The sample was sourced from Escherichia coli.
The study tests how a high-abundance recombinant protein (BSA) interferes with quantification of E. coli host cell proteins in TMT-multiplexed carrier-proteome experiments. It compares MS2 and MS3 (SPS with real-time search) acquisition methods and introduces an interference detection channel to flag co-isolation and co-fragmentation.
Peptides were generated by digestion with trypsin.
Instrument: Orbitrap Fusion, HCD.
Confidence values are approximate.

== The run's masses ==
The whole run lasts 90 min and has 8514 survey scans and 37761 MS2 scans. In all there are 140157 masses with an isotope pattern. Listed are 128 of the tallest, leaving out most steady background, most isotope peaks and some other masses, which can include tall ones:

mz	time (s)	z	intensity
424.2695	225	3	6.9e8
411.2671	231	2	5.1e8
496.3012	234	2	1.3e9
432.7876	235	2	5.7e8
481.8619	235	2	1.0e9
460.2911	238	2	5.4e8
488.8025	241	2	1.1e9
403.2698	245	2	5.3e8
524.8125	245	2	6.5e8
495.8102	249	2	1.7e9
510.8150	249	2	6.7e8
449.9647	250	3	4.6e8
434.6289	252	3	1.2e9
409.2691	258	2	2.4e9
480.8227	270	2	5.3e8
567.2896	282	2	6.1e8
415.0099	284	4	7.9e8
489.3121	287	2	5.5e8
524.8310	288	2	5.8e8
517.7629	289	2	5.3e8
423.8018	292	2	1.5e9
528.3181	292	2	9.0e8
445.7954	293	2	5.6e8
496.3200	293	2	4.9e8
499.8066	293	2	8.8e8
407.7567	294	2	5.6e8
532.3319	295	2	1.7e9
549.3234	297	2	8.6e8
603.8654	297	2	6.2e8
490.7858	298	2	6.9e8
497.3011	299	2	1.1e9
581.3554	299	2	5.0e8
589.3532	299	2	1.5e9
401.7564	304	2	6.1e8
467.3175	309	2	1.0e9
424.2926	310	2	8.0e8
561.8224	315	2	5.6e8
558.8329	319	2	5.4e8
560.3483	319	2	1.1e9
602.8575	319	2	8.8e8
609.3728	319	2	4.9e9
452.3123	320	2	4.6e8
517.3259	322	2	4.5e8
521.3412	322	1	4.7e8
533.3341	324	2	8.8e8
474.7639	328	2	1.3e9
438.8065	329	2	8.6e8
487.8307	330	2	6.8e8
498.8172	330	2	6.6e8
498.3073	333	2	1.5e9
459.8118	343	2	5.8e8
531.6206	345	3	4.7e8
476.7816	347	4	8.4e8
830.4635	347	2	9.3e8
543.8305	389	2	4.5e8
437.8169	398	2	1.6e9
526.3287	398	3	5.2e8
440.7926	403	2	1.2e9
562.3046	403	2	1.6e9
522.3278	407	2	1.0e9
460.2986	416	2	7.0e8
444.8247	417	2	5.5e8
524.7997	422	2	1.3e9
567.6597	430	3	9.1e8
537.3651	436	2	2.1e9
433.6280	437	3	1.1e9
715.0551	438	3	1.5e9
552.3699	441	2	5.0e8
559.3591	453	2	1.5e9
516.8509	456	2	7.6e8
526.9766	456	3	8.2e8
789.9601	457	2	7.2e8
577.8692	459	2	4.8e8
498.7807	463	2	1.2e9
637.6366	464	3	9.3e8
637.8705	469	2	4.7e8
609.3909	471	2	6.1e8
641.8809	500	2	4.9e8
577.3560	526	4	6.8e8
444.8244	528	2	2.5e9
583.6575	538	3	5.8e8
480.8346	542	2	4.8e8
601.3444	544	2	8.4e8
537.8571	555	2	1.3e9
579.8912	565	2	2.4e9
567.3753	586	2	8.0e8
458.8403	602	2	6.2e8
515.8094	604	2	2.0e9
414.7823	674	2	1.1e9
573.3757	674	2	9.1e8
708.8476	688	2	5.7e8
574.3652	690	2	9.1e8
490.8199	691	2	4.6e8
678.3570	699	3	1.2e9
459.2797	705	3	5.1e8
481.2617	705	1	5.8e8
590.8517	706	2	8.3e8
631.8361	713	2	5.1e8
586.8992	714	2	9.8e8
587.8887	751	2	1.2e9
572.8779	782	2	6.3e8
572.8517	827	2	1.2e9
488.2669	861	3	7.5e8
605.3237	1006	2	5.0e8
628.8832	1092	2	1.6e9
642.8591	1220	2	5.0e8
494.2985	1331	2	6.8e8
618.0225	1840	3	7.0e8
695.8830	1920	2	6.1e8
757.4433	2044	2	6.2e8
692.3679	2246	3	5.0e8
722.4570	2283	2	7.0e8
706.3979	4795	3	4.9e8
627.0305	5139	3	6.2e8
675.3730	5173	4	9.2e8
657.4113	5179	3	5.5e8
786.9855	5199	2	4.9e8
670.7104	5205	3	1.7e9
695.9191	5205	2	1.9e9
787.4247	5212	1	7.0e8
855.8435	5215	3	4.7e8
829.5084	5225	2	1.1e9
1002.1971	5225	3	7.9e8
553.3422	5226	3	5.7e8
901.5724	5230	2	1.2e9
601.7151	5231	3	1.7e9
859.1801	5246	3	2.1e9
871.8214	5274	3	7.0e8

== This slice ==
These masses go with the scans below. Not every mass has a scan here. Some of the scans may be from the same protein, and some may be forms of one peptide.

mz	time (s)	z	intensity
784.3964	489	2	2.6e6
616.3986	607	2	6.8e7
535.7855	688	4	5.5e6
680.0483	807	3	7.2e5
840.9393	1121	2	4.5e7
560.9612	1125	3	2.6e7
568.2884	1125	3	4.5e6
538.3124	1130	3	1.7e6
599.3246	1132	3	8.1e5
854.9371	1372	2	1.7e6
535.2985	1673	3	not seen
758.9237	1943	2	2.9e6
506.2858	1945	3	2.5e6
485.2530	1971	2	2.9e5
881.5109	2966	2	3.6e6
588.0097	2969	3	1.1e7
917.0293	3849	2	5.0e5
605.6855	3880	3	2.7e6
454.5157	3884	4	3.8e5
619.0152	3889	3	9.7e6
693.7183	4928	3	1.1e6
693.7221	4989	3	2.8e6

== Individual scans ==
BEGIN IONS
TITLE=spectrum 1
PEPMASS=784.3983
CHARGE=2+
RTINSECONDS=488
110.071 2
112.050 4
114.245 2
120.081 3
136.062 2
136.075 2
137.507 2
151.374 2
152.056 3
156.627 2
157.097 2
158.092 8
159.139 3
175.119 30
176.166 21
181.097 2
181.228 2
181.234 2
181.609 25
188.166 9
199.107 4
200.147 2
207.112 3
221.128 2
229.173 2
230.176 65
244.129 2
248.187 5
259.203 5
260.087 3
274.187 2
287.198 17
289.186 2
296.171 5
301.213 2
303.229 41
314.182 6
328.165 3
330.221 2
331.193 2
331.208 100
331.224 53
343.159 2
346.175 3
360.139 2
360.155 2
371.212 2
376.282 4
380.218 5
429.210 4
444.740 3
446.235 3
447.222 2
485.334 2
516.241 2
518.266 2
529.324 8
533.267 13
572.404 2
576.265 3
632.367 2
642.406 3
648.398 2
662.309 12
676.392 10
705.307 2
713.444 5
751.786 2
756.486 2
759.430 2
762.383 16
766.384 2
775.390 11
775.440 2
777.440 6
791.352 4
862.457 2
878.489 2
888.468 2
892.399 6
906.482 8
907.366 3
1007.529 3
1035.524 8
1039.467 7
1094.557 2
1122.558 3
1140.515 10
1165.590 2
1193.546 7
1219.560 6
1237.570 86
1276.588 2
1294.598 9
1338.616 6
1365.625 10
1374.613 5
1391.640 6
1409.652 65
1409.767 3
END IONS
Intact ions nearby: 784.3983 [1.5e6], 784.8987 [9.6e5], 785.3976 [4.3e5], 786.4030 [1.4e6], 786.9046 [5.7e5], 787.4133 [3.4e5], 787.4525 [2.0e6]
What it could be:
1) [TMT6plex]-TPTFTEESDGVR: secure
Peak labels:
120.08  immonium F
157.10  int GV
158.09  y1-NH3
175.12  y1
181.10  int PT-H2O
199.11  int PT
260.09  int SDG
274.19  y2
314.18  y3-NH3
328.17  int PTF-H2O
331.21  y3
346.18  int PTF
360.14  int TEE
429.21  y4-NH3
446.24  y4
447.22  int PTFT
516.24  y5-NH3
533.27  y5
576.27  int PTFTE
662.31  y6
676.39  b4
705.31  int PTFTEE
759.43  b5-H2O
775.39  p-H2O²⁺
777.44  b5
791.35  y7
888.47  b6-H2O
892.40  y8
906.48  b6
1007.53  a7
1035.52  b7
1039.47  y9
1094.56  a8
1122.56  b8
1140.52  y10
1219.56  b9-H2O
1237.57  b9
1276.59  b10-H2O
1294.60  b10

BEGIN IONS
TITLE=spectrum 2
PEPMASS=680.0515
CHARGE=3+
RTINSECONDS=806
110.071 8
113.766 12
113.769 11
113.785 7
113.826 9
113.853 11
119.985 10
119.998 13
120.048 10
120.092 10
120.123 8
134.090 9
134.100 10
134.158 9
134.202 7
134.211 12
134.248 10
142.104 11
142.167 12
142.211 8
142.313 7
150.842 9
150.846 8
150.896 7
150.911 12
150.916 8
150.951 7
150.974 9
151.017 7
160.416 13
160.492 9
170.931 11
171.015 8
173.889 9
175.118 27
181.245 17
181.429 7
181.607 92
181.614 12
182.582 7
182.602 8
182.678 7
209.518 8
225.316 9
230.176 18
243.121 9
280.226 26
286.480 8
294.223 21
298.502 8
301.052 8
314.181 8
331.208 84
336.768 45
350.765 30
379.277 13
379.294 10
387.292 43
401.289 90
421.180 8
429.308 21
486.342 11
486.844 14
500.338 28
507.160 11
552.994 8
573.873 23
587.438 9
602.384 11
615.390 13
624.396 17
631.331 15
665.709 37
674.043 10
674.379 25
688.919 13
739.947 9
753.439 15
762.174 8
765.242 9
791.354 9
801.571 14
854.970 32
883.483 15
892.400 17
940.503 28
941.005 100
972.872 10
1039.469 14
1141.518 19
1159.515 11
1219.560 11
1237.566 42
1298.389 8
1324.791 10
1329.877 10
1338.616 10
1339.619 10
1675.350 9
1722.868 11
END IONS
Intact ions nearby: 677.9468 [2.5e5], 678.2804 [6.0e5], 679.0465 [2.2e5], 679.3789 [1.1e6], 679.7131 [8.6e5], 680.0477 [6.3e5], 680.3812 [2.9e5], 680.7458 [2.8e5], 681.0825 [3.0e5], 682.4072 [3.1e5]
Relative to scan 1, this peptide measures about 470.35 Da heavier. Recurring here: scan 1's y1, y3, y7, y8 and y9.
What it could be:
1) [TMT6plex]-K[TMT6plex]ITPTFTEESDGVR: secure
Peak labels:
175.12  y1
294.22  b1²⁺
314.18  y3-NH3
331.21  y3
350.77  b2²⁺
401.29  b3²⁺
500.34  b5²⁺
573.87  b6²⁺
587.44  b1
615.39  b7-H2O²⁺
624.40  b7²⁺
674.04  p-H2O³⁺
674.38  p-NH3³⁺
688.92  b8²⁺
753.44  b9²⁺
791.35  y7
801.57  b3
892.40  y8
1039.47  y9
1219.56  y11-H2O
1237.57  y11
1338.62  y12
1339.62  y12 iso1

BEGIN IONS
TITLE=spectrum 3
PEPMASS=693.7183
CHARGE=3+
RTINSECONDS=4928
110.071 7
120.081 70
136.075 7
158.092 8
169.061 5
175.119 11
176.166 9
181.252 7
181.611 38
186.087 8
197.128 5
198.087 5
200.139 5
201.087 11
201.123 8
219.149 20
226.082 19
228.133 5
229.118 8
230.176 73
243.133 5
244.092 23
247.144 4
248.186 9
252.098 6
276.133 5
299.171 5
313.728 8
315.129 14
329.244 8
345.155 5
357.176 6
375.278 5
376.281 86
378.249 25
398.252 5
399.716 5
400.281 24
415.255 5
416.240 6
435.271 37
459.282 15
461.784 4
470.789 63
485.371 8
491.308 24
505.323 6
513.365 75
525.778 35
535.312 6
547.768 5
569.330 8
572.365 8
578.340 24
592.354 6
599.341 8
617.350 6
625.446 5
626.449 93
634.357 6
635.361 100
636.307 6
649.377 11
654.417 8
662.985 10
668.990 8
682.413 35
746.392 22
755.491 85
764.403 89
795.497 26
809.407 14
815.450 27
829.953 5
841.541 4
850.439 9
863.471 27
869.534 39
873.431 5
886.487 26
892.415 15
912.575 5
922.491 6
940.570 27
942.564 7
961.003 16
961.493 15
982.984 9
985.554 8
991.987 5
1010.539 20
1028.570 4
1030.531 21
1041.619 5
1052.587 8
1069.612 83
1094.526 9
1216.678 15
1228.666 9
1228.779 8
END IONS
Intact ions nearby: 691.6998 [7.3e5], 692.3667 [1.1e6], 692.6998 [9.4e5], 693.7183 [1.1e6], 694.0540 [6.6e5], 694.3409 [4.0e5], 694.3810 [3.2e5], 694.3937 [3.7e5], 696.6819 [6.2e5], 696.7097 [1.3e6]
What it could be:
1) [TMT6plex]-VALIENAEFVEGSDK[TMT6plex]: secure
Peak labels:
120.08  immonium F
158.09  int NA-CO
186.09  int NA
201.09  int AE
201.12  int VE-CO
219.15  int FV-CO
226.08  int EN-H2O
229.12  int VE
243.13  int IE
244.09  int EN
247.14  int FV
315.13  int ENA
329.24  b1
357.18  int IEN
376.28  y1
400.28  b2
485.37  a3
491.31  y2
513.37  b3
578.34  y3
617.35  y4-H2O
626.45  b4
635.36  y4
746.39  y5-H2O
755.49  b5
764.40  y5
841.54  a6
863.47  y6
869.53  b6
912.58  a7
940.57  b7
1010.54  y7
1041.62  a8
1052.59  b8-NH3
1069.61  b8
1216.68  b9

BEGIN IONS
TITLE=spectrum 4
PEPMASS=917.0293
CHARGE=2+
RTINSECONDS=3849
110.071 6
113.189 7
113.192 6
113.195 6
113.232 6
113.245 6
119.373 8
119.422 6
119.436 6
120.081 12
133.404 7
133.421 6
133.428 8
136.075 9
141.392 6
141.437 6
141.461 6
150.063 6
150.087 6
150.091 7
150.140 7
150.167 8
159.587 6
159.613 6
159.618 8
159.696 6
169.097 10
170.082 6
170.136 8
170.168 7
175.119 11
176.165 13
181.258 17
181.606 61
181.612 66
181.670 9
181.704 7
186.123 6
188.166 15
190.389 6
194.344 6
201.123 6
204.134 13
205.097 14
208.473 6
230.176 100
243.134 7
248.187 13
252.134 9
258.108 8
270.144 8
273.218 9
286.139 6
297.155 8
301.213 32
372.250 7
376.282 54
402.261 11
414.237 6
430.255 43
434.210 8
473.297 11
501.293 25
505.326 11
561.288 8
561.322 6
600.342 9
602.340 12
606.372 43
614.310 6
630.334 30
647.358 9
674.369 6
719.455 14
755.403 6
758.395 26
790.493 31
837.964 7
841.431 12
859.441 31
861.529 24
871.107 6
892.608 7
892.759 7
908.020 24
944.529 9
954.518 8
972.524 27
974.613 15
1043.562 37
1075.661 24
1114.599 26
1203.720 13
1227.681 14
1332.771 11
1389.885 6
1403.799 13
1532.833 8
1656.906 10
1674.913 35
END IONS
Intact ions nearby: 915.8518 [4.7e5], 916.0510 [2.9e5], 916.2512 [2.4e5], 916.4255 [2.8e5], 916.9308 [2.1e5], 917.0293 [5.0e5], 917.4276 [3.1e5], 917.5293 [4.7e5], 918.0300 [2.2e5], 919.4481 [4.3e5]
What it could be:
1) [TMT6plex]-AEAEQTLAALTEK[TMT6plex]: secure
Peak labels:
258.11  int EQ
273.22  a1
301.21  b1
376.28  y1
402.26  a2
414.24  int QTLA
430.26  b2
473.30  a3
501.29  b3
505.33  y2
602.34  a4
606.37  y3
630.33  b4
719.46  y4
758.40  b5
790.49  y5
841.43  b6-H2O
859.44  b6
861.53  y6
908.02  p-H2O²⁺
944.53  a7
954.52  b7-H2O
972.52  b7
974.61  y7
1043.56  b8
1075.66  y8
1114.60  b9
1203.72  y9
1227.68  b10
1332.77  y10
1403.80  y11
1532.83  y12

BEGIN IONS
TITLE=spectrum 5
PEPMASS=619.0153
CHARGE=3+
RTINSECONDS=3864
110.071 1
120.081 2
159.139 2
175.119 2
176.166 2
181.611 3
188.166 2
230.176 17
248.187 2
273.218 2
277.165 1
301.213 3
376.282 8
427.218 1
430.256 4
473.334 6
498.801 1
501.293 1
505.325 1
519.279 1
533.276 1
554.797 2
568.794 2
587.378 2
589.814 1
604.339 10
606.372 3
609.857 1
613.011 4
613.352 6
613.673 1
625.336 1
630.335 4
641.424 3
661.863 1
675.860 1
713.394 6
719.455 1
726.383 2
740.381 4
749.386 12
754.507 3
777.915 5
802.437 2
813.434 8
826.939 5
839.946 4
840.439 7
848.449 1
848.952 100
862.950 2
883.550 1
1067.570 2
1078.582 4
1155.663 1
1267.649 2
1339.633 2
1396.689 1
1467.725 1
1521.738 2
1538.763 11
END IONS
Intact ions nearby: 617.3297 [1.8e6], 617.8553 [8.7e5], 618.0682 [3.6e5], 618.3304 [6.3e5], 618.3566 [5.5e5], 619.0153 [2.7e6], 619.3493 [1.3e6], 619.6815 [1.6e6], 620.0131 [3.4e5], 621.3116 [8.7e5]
What it could be: no reliable match

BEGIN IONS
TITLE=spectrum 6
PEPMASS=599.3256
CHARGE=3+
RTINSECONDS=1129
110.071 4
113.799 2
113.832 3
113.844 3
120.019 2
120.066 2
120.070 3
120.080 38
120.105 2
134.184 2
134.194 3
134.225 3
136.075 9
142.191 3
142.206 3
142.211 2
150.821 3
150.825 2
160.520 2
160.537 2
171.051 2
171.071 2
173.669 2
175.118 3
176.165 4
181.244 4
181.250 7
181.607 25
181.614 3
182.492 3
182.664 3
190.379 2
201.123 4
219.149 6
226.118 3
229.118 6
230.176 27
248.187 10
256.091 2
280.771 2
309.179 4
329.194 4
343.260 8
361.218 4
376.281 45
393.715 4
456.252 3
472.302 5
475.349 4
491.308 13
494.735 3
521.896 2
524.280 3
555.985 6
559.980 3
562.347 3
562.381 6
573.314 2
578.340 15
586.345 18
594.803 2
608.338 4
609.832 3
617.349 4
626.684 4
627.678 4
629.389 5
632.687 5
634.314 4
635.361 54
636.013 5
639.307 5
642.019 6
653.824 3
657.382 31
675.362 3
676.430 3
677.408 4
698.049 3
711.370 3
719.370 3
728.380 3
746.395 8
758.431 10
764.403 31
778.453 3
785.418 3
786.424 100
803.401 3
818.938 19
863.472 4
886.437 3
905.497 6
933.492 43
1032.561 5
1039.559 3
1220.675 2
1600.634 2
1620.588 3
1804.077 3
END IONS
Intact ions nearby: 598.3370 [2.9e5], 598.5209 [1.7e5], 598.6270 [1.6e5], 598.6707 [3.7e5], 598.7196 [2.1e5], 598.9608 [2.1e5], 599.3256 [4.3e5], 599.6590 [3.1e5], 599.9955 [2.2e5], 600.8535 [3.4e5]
Against scan 3, the neutral mass is about 283.18 Da lighter. The peaks in common include that scan's y1, y2, y3, y4, y5 and y6. Moved by the same mass: that scan's b5 to 472.30 (b2 here), b6 to 586.35 (b3 here), b7 to 657.38 (b4 here), b8 to 786.42 (b5 here), b9 to 933.49 (b6 here).
What it could be:
1) [TMT6plex]-IENAEFVEGSDK[TMT6plex]: secure
Peak labels:
120.08  immonium F
201.12  int VE-CO
229.12  int VE
309.18  y4-H2O²⁺
343.26  b1
376.28  y1
472.30  b2
491.31  y2
578.34  y3
586.35  b3
617.35  y4-H2O
629.39  a4
635.36  y4
653.82  y10-H2O²⁺
657.38  b4
746.40  y5-H2O
758.43  a5
764.40  y5
786.42  b5
863.47  y6
905.50  a6
933.49  b6
1032.56  b7

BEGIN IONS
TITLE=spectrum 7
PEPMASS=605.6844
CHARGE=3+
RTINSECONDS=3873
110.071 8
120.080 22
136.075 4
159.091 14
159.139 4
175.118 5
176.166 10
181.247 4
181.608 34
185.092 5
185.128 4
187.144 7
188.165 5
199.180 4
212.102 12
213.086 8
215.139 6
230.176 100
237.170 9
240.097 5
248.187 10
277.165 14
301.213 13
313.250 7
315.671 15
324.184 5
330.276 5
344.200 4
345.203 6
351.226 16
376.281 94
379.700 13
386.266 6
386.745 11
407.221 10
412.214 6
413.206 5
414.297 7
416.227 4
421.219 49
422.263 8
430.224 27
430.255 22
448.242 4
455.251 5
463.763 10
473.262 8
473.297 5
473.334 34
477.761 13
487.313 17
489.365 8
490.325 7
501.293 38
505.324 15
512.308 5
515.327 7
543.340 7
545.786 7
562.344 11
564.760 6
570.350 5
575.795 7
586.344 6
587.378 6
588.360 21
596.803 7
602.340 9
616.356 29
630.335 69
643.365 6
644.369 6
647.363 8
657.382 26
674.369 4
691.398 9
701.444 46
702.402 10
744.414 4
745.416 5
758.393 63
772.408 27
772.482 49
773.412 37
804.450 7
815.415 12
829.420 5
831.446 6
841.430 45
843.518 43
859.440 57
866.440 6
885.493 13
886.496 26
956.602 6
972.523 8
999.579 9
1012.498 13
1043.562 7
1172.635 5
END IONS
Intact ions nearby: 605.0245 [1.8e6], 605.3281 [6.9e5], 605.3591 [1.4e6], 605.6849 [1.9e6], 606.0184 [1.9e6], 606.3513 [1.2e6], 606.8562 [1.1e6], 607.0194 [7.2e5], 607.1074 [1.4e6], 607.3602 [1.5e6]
Compared with scan 4, this peptide measures about 18.01 Da lighter. Recurring here: that scan's b3, b4, b5, b6, b7, b8, y1 and y2. Moved by the same mass: scan 4's y3 to 588.36, y4 to 701.44, y5 to 772.48, y6 to 843.52, y7 to 956.60.
What it could be:
1) [TMT6plex]-AEAEQTLAALT[Dehydrated]EK[TMT6plex]: probable
Peak labels:
185.09  int T[Dehydrated]E-CO
185.13  int LA
187.14  int TL-CO
213.09  int T[Dehydrated]E
215.14  int TL
301.21  b1
351.23  y4²⁺
376.28  y1
386.75  y5²⁺
422.26  y6²⁺
430.26  b2
473.30  a3
487.31  y2-H2O
501.29  b3
505.32  y2
570.35  y3-H2O
588.36  y3
602.34  a4
630.34  b4
701.44  y4
758.39  b5
772.48  y5
831.45  a6
841.43  b6-H2O
843.52  y6
859.44  b6
956.60  y7
972.52  b7
1043.56  b8

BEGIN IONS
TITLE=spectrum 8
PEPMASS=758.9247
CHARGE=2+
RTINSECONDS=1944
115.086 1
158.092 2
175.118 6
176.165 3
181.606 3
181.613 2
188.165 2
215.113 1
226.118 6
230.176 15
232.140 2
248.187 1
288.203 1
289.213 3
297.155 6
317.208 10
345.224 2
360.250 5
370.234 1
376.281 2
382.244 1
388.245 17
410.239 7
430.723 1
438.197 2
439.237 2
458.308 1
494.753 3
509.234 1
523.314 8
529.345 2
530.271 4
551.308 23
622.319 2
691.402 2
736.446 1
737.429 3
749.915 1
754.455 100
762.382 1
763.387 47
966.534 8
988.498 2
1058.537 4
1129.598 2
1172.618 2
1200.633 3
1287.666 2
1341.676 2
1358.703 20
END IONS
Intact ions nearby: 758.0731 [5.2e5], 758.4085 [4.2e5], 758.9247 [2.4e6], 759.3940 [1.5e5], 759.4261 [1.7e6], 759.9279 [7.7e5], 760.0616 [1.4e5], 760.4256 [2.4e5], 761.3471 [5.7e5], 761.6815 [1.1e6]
What it could be:
1) [TMT6plex]-SAYPDPQALIGR: secure
Peak labels:
158.09  y1-NH3
175.12  y1
215.11  y2-NH3
226.12  int PQ
232.14  y2
297.16  int PQA
345.22  y3
410.24  int PQAL
438.20  int PDPQ
458.31  y4
509.23  int PDPQA
529.35  y5
622.32  int PDPQAL
737.43  y7-NH3
749.92  p-H2O²⁺
754.46  y7
763.39  b5
966.53  y9
988.50  b7
1129.60  y10
1172.62  b9
1200.63  y11

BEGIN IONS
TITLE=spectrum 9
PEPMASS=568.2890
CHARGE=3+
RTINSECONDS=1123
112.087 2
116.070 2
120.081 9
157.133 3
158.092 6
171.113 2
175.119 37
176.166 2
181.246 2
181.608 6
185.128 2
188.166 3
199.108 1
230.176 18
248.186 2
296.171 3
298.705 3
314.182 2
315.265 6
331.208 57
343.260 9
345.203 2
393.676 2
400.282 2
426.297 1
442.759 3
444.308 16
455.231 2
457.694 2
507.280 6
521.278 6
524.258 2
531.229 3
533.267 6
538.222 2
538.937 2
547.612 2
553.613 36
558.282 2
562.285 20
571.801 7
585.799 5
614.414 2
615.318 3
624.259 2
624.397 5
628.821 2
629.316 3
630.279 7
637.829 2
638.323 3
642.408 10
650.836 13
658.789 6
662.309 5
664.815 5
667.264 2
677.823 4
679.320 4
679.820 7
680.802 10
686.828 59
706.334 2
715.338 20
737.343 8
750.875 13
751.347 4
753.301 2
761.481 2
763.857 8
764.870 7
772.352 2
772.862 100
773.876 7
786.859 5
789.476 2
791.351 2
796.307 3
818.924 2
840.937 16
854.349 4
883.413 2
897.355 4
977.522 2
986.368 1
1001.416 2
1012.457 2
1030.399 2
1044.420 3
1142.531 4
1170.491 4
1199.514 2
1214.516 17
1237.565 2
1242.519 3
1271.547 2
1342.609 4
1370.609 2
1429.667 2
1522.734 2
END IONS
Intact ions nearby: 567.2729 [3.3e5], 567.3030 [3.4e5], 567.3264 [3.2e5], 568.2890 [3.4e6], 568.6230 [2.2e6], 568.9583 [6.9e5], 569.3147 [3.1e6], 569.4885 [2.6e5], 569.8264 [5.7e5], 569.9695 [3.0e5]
Against scan 1, this peptide measures about 135.06 Da heavier. Recurring here: scan 1's y1, y3, y5 and y6. Shifted by that mass: scan 1's b10 to 1429.67 (b11 here).
What it could be:
1) [TMT6plex]-ITPTFTEESDGVR with a sodium ion in place of a proton (+21.982 Da) (unlocalised): probable
Peak labels:
112.09  immonium R-NH3
120.08  immonium F
158.09  y1-NH3
175.12  y1
314.18  y3-NH3
331.21  y3
457.69  y8²⁺
531.23  y9²⁺
533.27  y5
562.29  p-H2O³⁺
624.40  b4-H2O
630.28  y11²⁺
642.41  b4
662.31  y6
680.80  y12²⁺
789.48  b5
796.31  y7-NH3
897.36  y8-NH3
1044.42  y9-NH3
1242.52  y11-NH3
1429.67  b11

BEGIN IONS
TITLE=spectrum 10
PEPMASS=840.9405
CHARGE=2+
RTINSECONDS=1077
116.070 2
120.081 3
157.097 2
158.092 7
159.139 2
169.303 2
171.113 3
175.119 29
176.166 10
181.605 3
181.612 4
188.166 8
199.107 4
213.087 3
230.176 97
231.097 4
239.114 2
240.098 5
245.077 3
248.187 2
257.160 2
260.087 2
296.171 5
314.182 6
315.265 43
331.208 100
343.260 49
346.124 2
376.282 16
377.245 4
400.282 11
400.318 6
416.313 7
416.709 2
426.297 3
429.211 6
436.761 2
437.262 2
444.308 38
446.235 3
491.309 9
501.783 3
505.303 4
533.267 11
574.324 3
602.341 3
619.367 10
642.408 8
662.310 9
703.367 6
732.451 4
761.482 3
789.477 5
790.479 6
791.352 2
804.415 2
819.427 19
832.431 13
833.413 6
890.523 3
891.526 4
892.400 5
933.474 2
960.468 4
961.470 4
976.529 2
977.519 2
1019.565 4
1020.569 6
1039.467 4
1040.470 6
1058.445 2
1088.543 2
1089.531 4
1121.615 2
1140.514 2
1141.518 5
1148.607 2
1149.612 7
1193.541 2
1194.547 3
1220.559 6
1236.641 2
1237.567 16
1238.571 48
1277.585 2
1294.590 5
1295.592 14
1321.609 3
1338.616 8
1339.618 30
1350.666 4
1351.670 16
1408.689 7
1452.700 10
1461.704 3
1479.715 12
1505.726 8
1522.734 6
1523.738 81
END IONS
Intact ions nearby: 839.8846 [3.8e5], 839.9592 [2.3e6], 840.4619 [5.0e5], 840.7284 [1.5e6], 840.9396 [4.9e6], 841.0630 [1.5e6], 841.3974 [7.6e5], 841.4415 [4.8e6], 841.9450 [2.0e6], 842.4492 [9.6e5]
Relative to scan 9, the neutral mass is about 21.98 Da lighter. Shared peaks include scan 9's b4, b5, y1, y3, y5 and y6.
What it could be:
1) [TMT6plex]-ITPTFTEESDGVR: secure
Peak labels:
120.08  immonium F
157.10  int GV
158.09  y1-NH3
171.11  int TP-CO
175.12  y1
199.11  int TP
213.09  int TE-H2O
231.10  int TE
257.16  y2-NH3
260.09  int SDG
314.18  y3-NH3
331.21  y3
346.12  int EES
429.21  y4-NH3
446.24  y4
533.27  y5
642.41  b4
662.31  y6
789.48  b5
791.35  y7
890.52  b6
892.40  y8
1019.57  b7
1039.47  y9
1140.51  y10
1148.61  b8
1237.57  y11
1338.62  y12
1350.67  b10

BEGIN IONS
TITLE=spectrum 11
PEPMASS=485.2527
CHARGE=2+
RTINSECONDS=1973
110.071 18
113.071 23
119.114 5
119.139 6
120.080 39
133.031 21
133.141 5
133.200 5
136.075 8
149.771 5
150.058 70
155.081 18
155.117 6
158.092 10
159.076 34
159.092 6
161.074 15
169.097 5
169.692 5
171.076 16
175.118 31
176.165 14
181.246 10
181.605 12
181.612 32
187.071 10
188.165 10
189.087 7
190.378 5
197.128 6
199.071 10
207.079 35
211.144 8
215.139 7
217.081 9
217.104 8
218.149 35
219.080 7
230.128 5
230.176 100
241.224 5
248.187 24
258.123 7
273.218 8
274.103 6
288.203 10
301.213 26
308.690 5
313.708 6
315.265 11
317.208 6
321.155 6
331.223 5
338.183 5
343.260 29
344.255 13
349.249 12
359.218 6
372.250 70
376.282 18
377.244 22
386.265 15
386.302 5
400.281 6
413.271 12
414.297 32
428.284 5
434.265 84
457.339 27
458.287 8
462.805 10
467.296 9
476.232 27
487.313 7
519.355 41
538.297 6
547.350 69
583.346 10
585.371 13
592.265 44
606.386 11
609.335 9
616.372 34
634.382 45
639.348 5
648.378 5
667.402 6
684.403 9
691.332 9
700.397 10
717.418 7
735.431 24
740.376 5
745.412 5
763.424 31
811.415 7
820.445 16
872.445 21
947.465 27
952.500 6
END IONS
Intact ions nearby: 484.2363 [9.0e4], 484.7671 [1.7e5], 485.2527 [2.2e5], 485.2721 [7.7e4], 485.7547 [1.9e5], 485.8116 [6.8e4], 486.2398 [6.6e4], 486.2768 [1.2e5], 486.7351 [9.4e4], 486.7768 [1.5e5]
What it could be:
1) [TMT6plex]-FGISEGM: secure
Peak labels:
120.08  immonium F
150.06  y1
207.08  y2
274.10  int SEG
349.25  a1
377.24  b1
434.27  b2
519.36  a3
547.35  b3
606.39  a4
616.37  b4-H2O
634.38  b4
735.43  a5
745.41  b5-H2O
763.42  b5
820.45  b6

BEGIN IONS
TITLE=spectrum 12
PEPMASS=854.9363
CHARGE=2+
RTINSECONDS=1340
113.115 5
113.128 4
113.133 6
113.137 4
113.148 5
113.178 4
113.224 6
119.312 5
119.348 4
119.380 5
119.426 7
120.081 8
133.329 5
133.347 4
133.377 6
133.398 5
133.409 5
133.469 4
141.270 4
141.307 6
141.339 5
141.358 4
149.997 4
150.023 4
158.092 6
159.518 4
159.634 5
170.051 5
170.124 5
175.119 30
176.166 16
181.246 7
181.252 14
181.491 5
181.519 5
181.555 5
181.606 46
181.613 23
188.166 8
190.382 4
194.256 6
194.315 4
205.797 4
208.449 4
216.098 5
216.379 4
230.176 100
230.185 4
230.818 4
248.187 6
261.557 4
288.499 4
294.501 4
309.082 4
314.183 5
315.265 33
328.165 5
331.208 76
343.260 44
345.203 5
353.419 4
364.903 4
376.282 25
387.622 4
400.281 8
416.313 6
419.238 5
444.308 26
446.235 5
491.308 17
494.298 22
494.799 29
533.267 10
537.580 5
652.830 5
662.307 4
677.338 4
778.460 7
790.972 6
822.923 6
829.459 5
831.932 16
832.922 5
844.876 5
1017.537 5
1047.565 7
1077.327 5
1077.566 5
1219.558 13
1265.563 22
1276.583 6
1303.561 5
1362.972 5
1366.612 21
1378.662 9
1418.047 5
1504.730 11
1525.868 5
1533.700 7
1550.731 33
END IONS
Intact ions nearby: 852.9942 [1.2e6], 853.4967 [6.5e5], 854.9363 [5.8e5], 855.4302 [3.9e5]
What it could be:
1) [TMT6plex]-ITPT[Formyl]FTEESDGVR: uncertain
2) [TMT6plex]-ITPTFT[Formyl]EESDGVR: uncertain
These differ only in where the modification sits.
Peak labels for the leading candidate:
120.08  immonium F
158.09  y1-NH3
175.12  y1
314.18  y3-NH3
331.21  y3
446.24  y4
533.27  y5
662.31  y6
1047.57  b7
1265.56  y11
1366.61  y12
1378.66  b10

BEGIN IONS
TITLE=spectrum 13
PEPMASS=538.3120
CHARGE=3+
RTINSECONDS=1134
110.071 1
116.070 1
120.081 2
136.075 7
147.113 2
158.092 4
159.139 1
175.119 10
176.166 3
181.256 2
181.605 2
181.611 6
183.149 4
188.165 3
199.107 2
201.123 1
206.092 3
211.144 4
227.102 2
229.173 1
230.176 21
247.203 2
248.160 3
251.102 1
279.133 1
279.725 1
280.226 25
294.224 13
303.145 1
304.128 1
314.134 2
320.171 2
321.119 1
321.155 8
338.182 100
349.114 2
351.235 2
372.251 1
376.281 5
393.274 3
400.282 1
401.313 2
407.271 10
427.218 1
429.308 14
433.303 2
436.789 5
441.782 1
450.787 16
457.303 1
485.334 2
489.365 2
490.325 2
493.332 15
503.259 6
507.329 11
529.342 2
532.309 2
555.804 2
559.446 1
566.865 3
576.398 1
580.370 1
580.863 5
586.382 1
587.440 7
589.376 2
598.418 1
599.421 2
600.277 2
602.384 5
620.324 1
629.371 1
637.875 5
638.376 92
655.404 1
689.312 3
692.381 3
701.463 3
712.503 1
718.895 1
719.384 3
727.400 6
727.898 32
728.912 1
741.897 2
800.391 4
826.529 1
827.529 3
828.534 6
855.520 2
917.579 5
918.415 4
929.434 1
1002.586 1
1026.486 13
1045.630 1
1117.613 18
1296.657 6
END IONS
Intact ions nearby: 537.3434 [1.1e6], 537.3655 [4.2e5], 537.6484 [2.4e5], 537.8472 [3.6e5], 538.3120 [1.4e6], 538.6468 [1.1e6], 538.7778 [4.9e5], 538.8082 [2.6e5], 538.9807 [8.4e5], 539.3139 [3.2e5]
What it could be:
1) [TMT6plex]-K[TMT6plex]PESIFDYR: secure
Peak labels:
120.08  immonium F
136.08  immonium Y
158.09  y1-NH3
175.12  y1
201.12  int SI
227.10  int PE
294.22  b1²⁺
321.16  y2-NH3
338.18  y2
407.27  b3²⁺
441.78  b4-H2O²⁺
450.79  b4²⁺
507.33  b5²⁺
532.31  p-H2O³⁺
559.45  a1
580.86  b6²⁺
587.44  b1
600.28  y4
629.37  b7-H2O²⁺
638.38  b7²⁺
800.39  y6
929.43  y7
1026.49  y8

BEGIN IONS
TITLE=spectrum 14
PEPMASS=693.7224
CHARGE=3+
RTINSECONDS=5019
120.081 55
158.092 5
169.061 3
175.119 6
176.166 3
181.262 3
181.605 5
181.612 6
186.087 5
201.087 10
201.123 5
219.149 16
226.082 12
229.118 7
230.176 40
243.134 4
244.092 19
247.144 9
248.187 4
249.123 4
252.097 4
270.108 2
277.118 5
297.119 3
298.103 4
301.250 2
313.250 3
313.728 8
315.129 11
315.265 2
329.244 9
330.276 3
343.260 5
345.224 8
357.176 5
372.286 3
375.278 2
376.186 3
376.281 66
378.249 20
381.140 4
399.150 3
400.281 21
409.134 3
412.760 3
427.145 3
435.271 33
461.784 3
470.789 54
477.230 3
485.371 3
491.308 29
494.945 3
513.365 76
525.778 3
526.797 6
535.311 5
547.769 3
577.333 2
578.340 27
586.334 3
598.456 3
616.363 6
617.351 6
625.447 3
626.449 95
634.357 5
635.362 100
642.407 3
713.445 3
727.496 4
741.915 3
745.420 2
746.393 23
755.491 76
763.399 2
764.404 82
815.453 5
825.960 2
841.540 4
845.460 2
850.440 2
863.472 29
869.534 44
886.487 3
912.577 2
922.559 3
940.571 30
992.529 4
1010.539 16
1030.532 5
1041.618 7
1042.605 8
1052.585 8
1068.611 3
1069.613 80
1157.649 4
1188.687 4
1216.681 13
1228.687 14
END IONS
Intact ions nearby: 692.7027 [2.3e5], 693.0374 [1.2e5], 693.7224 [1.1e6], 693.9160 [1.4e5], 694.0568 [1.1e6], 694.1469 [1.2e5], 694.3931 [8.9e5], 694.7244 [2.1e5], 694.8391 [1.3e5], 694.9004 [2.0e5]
The same precursor as scan 3, but 2 min later. Shared peaks include that scan's b9, y1, y2, y3, y4, y5, y6 and y7.
What it could be:
1) [TMT6plex]-VALIENAEFVEGSDK[TMT6plex]: secure
Peak labels:
120.08  immonium F
158.09  int NA-CO
186.09  int NA
201.09  int AE
201.12  int VE-CO
219.15  int FV-CO
226.08  int EN-H2O
229.12  int VE
243.13  int IE
244.09  int EN
247.14  int FV
249.12  int EF-CO
277.12  int EF
301.25  a1
329.24  b1
372.29  a2
376.28  y1
400.28  b2
485.37  a3
491.31  y2
513.37  b3
578.34  y3
598.46  a4
617.35  y4-H2O
626.45  b4
635.36  y4
727.50  a5
746.39  y5-H2O
755.49  b5
764.40  y5
841.54  a6
845.46  y6-H2O
863.47  y6
869.53  b6
912.58  a7
922.56  b7-H2O
940.57  b7
992.53  y7-H2O
1010.54  y7
1041.62  a8
1052.59  b8-NH3
1069.61  b8
1188.69  a9
1216.68  b9

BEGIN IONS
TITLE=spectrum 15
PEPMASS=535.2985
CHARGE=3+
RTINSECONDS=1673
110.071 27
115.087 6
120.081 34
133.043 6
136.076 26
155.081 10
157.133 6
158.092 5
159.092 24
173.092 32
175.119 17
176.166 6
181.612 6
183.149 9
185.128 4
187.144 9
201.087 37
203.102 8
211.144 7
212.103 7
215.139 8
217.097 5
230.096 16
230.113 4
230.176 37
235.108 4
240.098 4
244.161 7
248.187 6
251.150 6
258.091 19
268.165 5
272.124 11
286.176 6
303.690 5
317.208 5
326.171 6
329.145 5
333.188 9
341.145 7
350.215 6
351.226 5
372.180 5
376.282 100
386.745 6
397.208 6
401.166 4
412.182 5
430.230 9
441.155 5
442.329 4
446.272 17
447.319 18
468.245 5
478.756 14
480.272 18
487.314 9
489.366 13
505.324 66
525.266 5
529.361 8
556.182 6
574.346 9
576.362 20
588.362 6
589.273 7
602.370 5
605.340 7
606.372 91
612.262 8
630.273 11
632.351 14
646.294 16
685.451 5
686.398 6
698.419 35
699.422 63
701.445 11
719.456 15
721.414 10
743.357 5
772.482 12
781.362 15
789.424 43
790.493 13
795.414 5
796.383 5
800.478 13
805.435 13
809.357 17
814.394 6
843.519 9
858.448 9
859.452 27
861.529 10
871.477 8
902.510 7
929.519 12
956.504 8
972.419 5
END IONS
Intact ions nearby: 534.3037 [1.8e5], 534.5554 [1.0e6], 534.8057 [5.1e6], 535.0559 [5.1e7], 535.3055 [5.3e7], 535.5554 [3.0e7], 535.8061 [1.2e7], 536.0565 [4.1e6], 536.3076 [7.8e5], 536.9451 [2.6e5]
Relative to scan 4, the neutral mass is about 229.17 Da lighter. The peaks in common include that scan's y1, y2, y3, y4, y5 and y6. Moved by the same mass: scan 4's b2 to 201.09, b3 to 272.12, b4 to 401.17, b6 to 630.27, b7 to 743.36.
What it could be:
1) AEAEQTLAALTEK[TMT6plex]: secure
Peak labels:
173.09  a2
201.09  b2
244.16  y2-H2O²⁺
268.17  int TLA-H2O
272.12  b3
286.18  int TLA
303.69  y3²⁺
329.15  int AEQ
351.23  y4-H2O²⁺
376.28  y1
386.75  y5-H2O²⁺
401.17  b4
487.31  y2-H2O
505.32  y2
588.36  y3-H2O
602.37  y9²⁺
606.37  y3
612.26  b6-H2O
630.27  b6
701.45  y4-H2O
719.46  y4
743.36  b7
772.48  y5-H2O
790.49  y5
796.38  b8-H2O
814.39  b8
843.52  y6-H2O
861.53  y6

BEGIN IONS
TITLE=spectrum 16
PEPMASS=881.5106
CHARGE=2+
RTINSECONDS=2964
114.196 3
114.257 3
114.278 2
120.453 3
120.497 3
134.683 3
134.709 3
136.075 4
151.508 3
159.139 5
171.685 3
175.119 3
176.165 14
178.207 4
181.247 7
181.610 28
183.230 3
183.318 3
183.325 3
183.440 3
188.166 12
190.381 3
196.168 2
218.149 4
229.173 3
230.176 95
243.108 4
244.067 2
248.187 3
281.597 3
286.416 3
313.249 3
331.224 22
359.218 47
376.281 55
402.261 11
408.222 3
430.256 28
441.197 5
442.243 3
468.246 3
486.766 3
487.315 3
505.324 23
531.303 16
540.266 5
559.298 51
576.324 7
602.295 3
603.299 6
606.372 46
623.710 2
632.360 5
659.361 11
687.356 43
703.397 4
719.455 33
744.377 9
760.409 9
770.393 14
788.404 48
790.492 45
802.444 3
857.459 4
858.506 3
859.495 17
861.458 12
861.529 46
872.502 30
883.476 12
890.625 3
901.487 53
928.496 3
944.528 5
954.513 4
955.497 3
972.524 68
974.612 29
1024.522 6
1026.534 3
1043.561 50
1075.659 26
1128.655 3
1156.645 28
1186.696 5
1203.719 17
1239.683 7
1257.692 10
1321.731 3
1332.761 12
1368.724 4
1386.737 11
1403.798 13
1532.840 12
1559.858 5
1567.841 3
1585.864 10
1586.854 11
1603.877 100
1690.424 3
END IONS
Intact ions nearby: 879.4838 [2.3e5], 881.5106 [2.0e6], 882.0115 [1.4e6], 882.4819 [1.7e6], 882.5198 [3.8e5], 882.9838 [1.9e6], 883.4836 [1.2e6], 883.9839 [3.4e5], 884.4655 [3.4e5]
Relative to scan 4, this peptide measures about 71.04 Da lighter. The peaks in common include that scan's y4, y5, y6, y7, y8, y9, y10 and y11. Shifted by that mass: scan 4's b2 to 359.22 (b1 here), b3 to 430.26 (b2 here), b4 to 559.30 (b3 here), b5 to 687.36 (b4 here), b6 to 788.40 (b5 here).
What it could be:
1) [TMT6plex]-EAEQTLAALTEK[TMT6plex]: secure
Peak labels:
331.22  a1
359.22  b1
376.28  y1
402.26  a2
430.26  b2
487.32  y2-H2O
505.32  y2
531.30  a3
559.30  b3
606.37  y3
659.36  a4
687.36  b4
719.46  y4
760.41  a5
770.39  b5-H2O
788.40  b5
790.49  y5
861.53  y6
872.50  p-H2O²⁺
883.48  b6-H2O
901.49  b6
944.53  a7
954.51  b7-H2O
955.50  b7-NH3
972.52  b7
974.61  y7
1026.53  b8-NH3
1043.56  b8
1075.66  y8
1128.66  a9
1156.65  b9
1186.70  y9-NH3
1203.72  y9
1239.68  b10-H2O
1257.69  b10
1332.76  y10
1368.72  b11-H2O
1386.74  b11
1403.80  y11

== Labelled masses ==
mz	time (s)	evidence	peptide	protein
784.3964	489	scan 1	[TMT6plex]-TPTFTEESDGVR	yfcZ
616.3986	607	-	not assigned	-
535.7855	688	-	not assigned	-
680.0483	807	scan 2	[TMT6plex]-K[TMT6plex]ITPTFTEESDGVR	yfcZ
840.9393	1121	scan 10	[TMT6plex]-ITPTFTEESDGVR	yfcZ
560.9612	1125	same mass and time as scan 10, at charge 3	[TMT6plex]-ITPTFTEESDGVR	yfcZ
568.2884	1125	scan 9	[TMT6plex]-ITPTFTEESDGVR, carrying a sodium ion in place of a proton (+21.982 Da) at an undetermined site	yfcZ
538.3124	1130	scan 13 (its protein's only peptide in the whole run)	[TMT6plex]-K[TMT6plex]PESIFDYR	thyA (rests on one peptide)
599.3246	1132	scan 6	[TMT6plex]-IENAEFVEGSDK[TMT6plex]	metG
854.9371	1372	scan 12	[TMT6plex]-ITPT[Formyl]FTEESDGVR (site uncertain)	yfcZ
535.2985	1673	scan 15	AEAEQTLAALTEK[TMT6plex]	yfcZ
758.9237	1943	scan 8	[TMT6plex]-SAYPDPQALIGR	metG
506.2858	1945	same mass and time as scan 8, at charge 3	[TMT6plex]-SAYPDPQALIGR	metG
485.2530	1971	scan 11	[TMT6plex]-FGISEGM	metG
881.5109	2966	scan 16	[TMT6plex]-EAEQTLAALTEK[TMT6plex]	yfcZ
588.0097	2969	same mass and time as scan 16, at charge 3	[TMT6plex]-EAEQTLAALTEK[TMT6plex]	yfcZ
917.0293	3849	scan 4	[TMT6plex]-AEAEQTLAALTEK[TMT6plex]	yfcZ
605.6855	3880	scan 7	[TMT6plex]-AEAEQTLAALT[Dehydrated]EK[TMT6plex]	yfcZ
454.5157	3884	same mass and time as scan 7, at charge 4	[TMT6plex]-AEAEQTLAALT[Dehydrated]EK[TMT6plex]	yfcZ
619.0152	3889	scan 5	not assigned	-
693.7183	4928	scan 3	[TMT6plex]-VALIENAEFVEGSDK[TMT6plex]	metG
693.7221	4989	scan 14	[TMT6plex]-VALIENAEFVEGSDK[TMT6plex]	metG

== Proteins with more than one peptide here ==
- Scans 1, 2, 4, 7, 9, 10, 12, 15 and 16: 5 peptides of UPF0381 protein YfcZ (yfcZ, P0AD33). These scans cover residues 38-50 and 60-73 of its 94 residues.
- Scans 3, 6, 8, 11 and 14: 4 peptides of Methionine--tRNA ligase (metG, Q8X7E7). These scans cover residues 583-597, 618-629 and 644-650 of its 677 residues.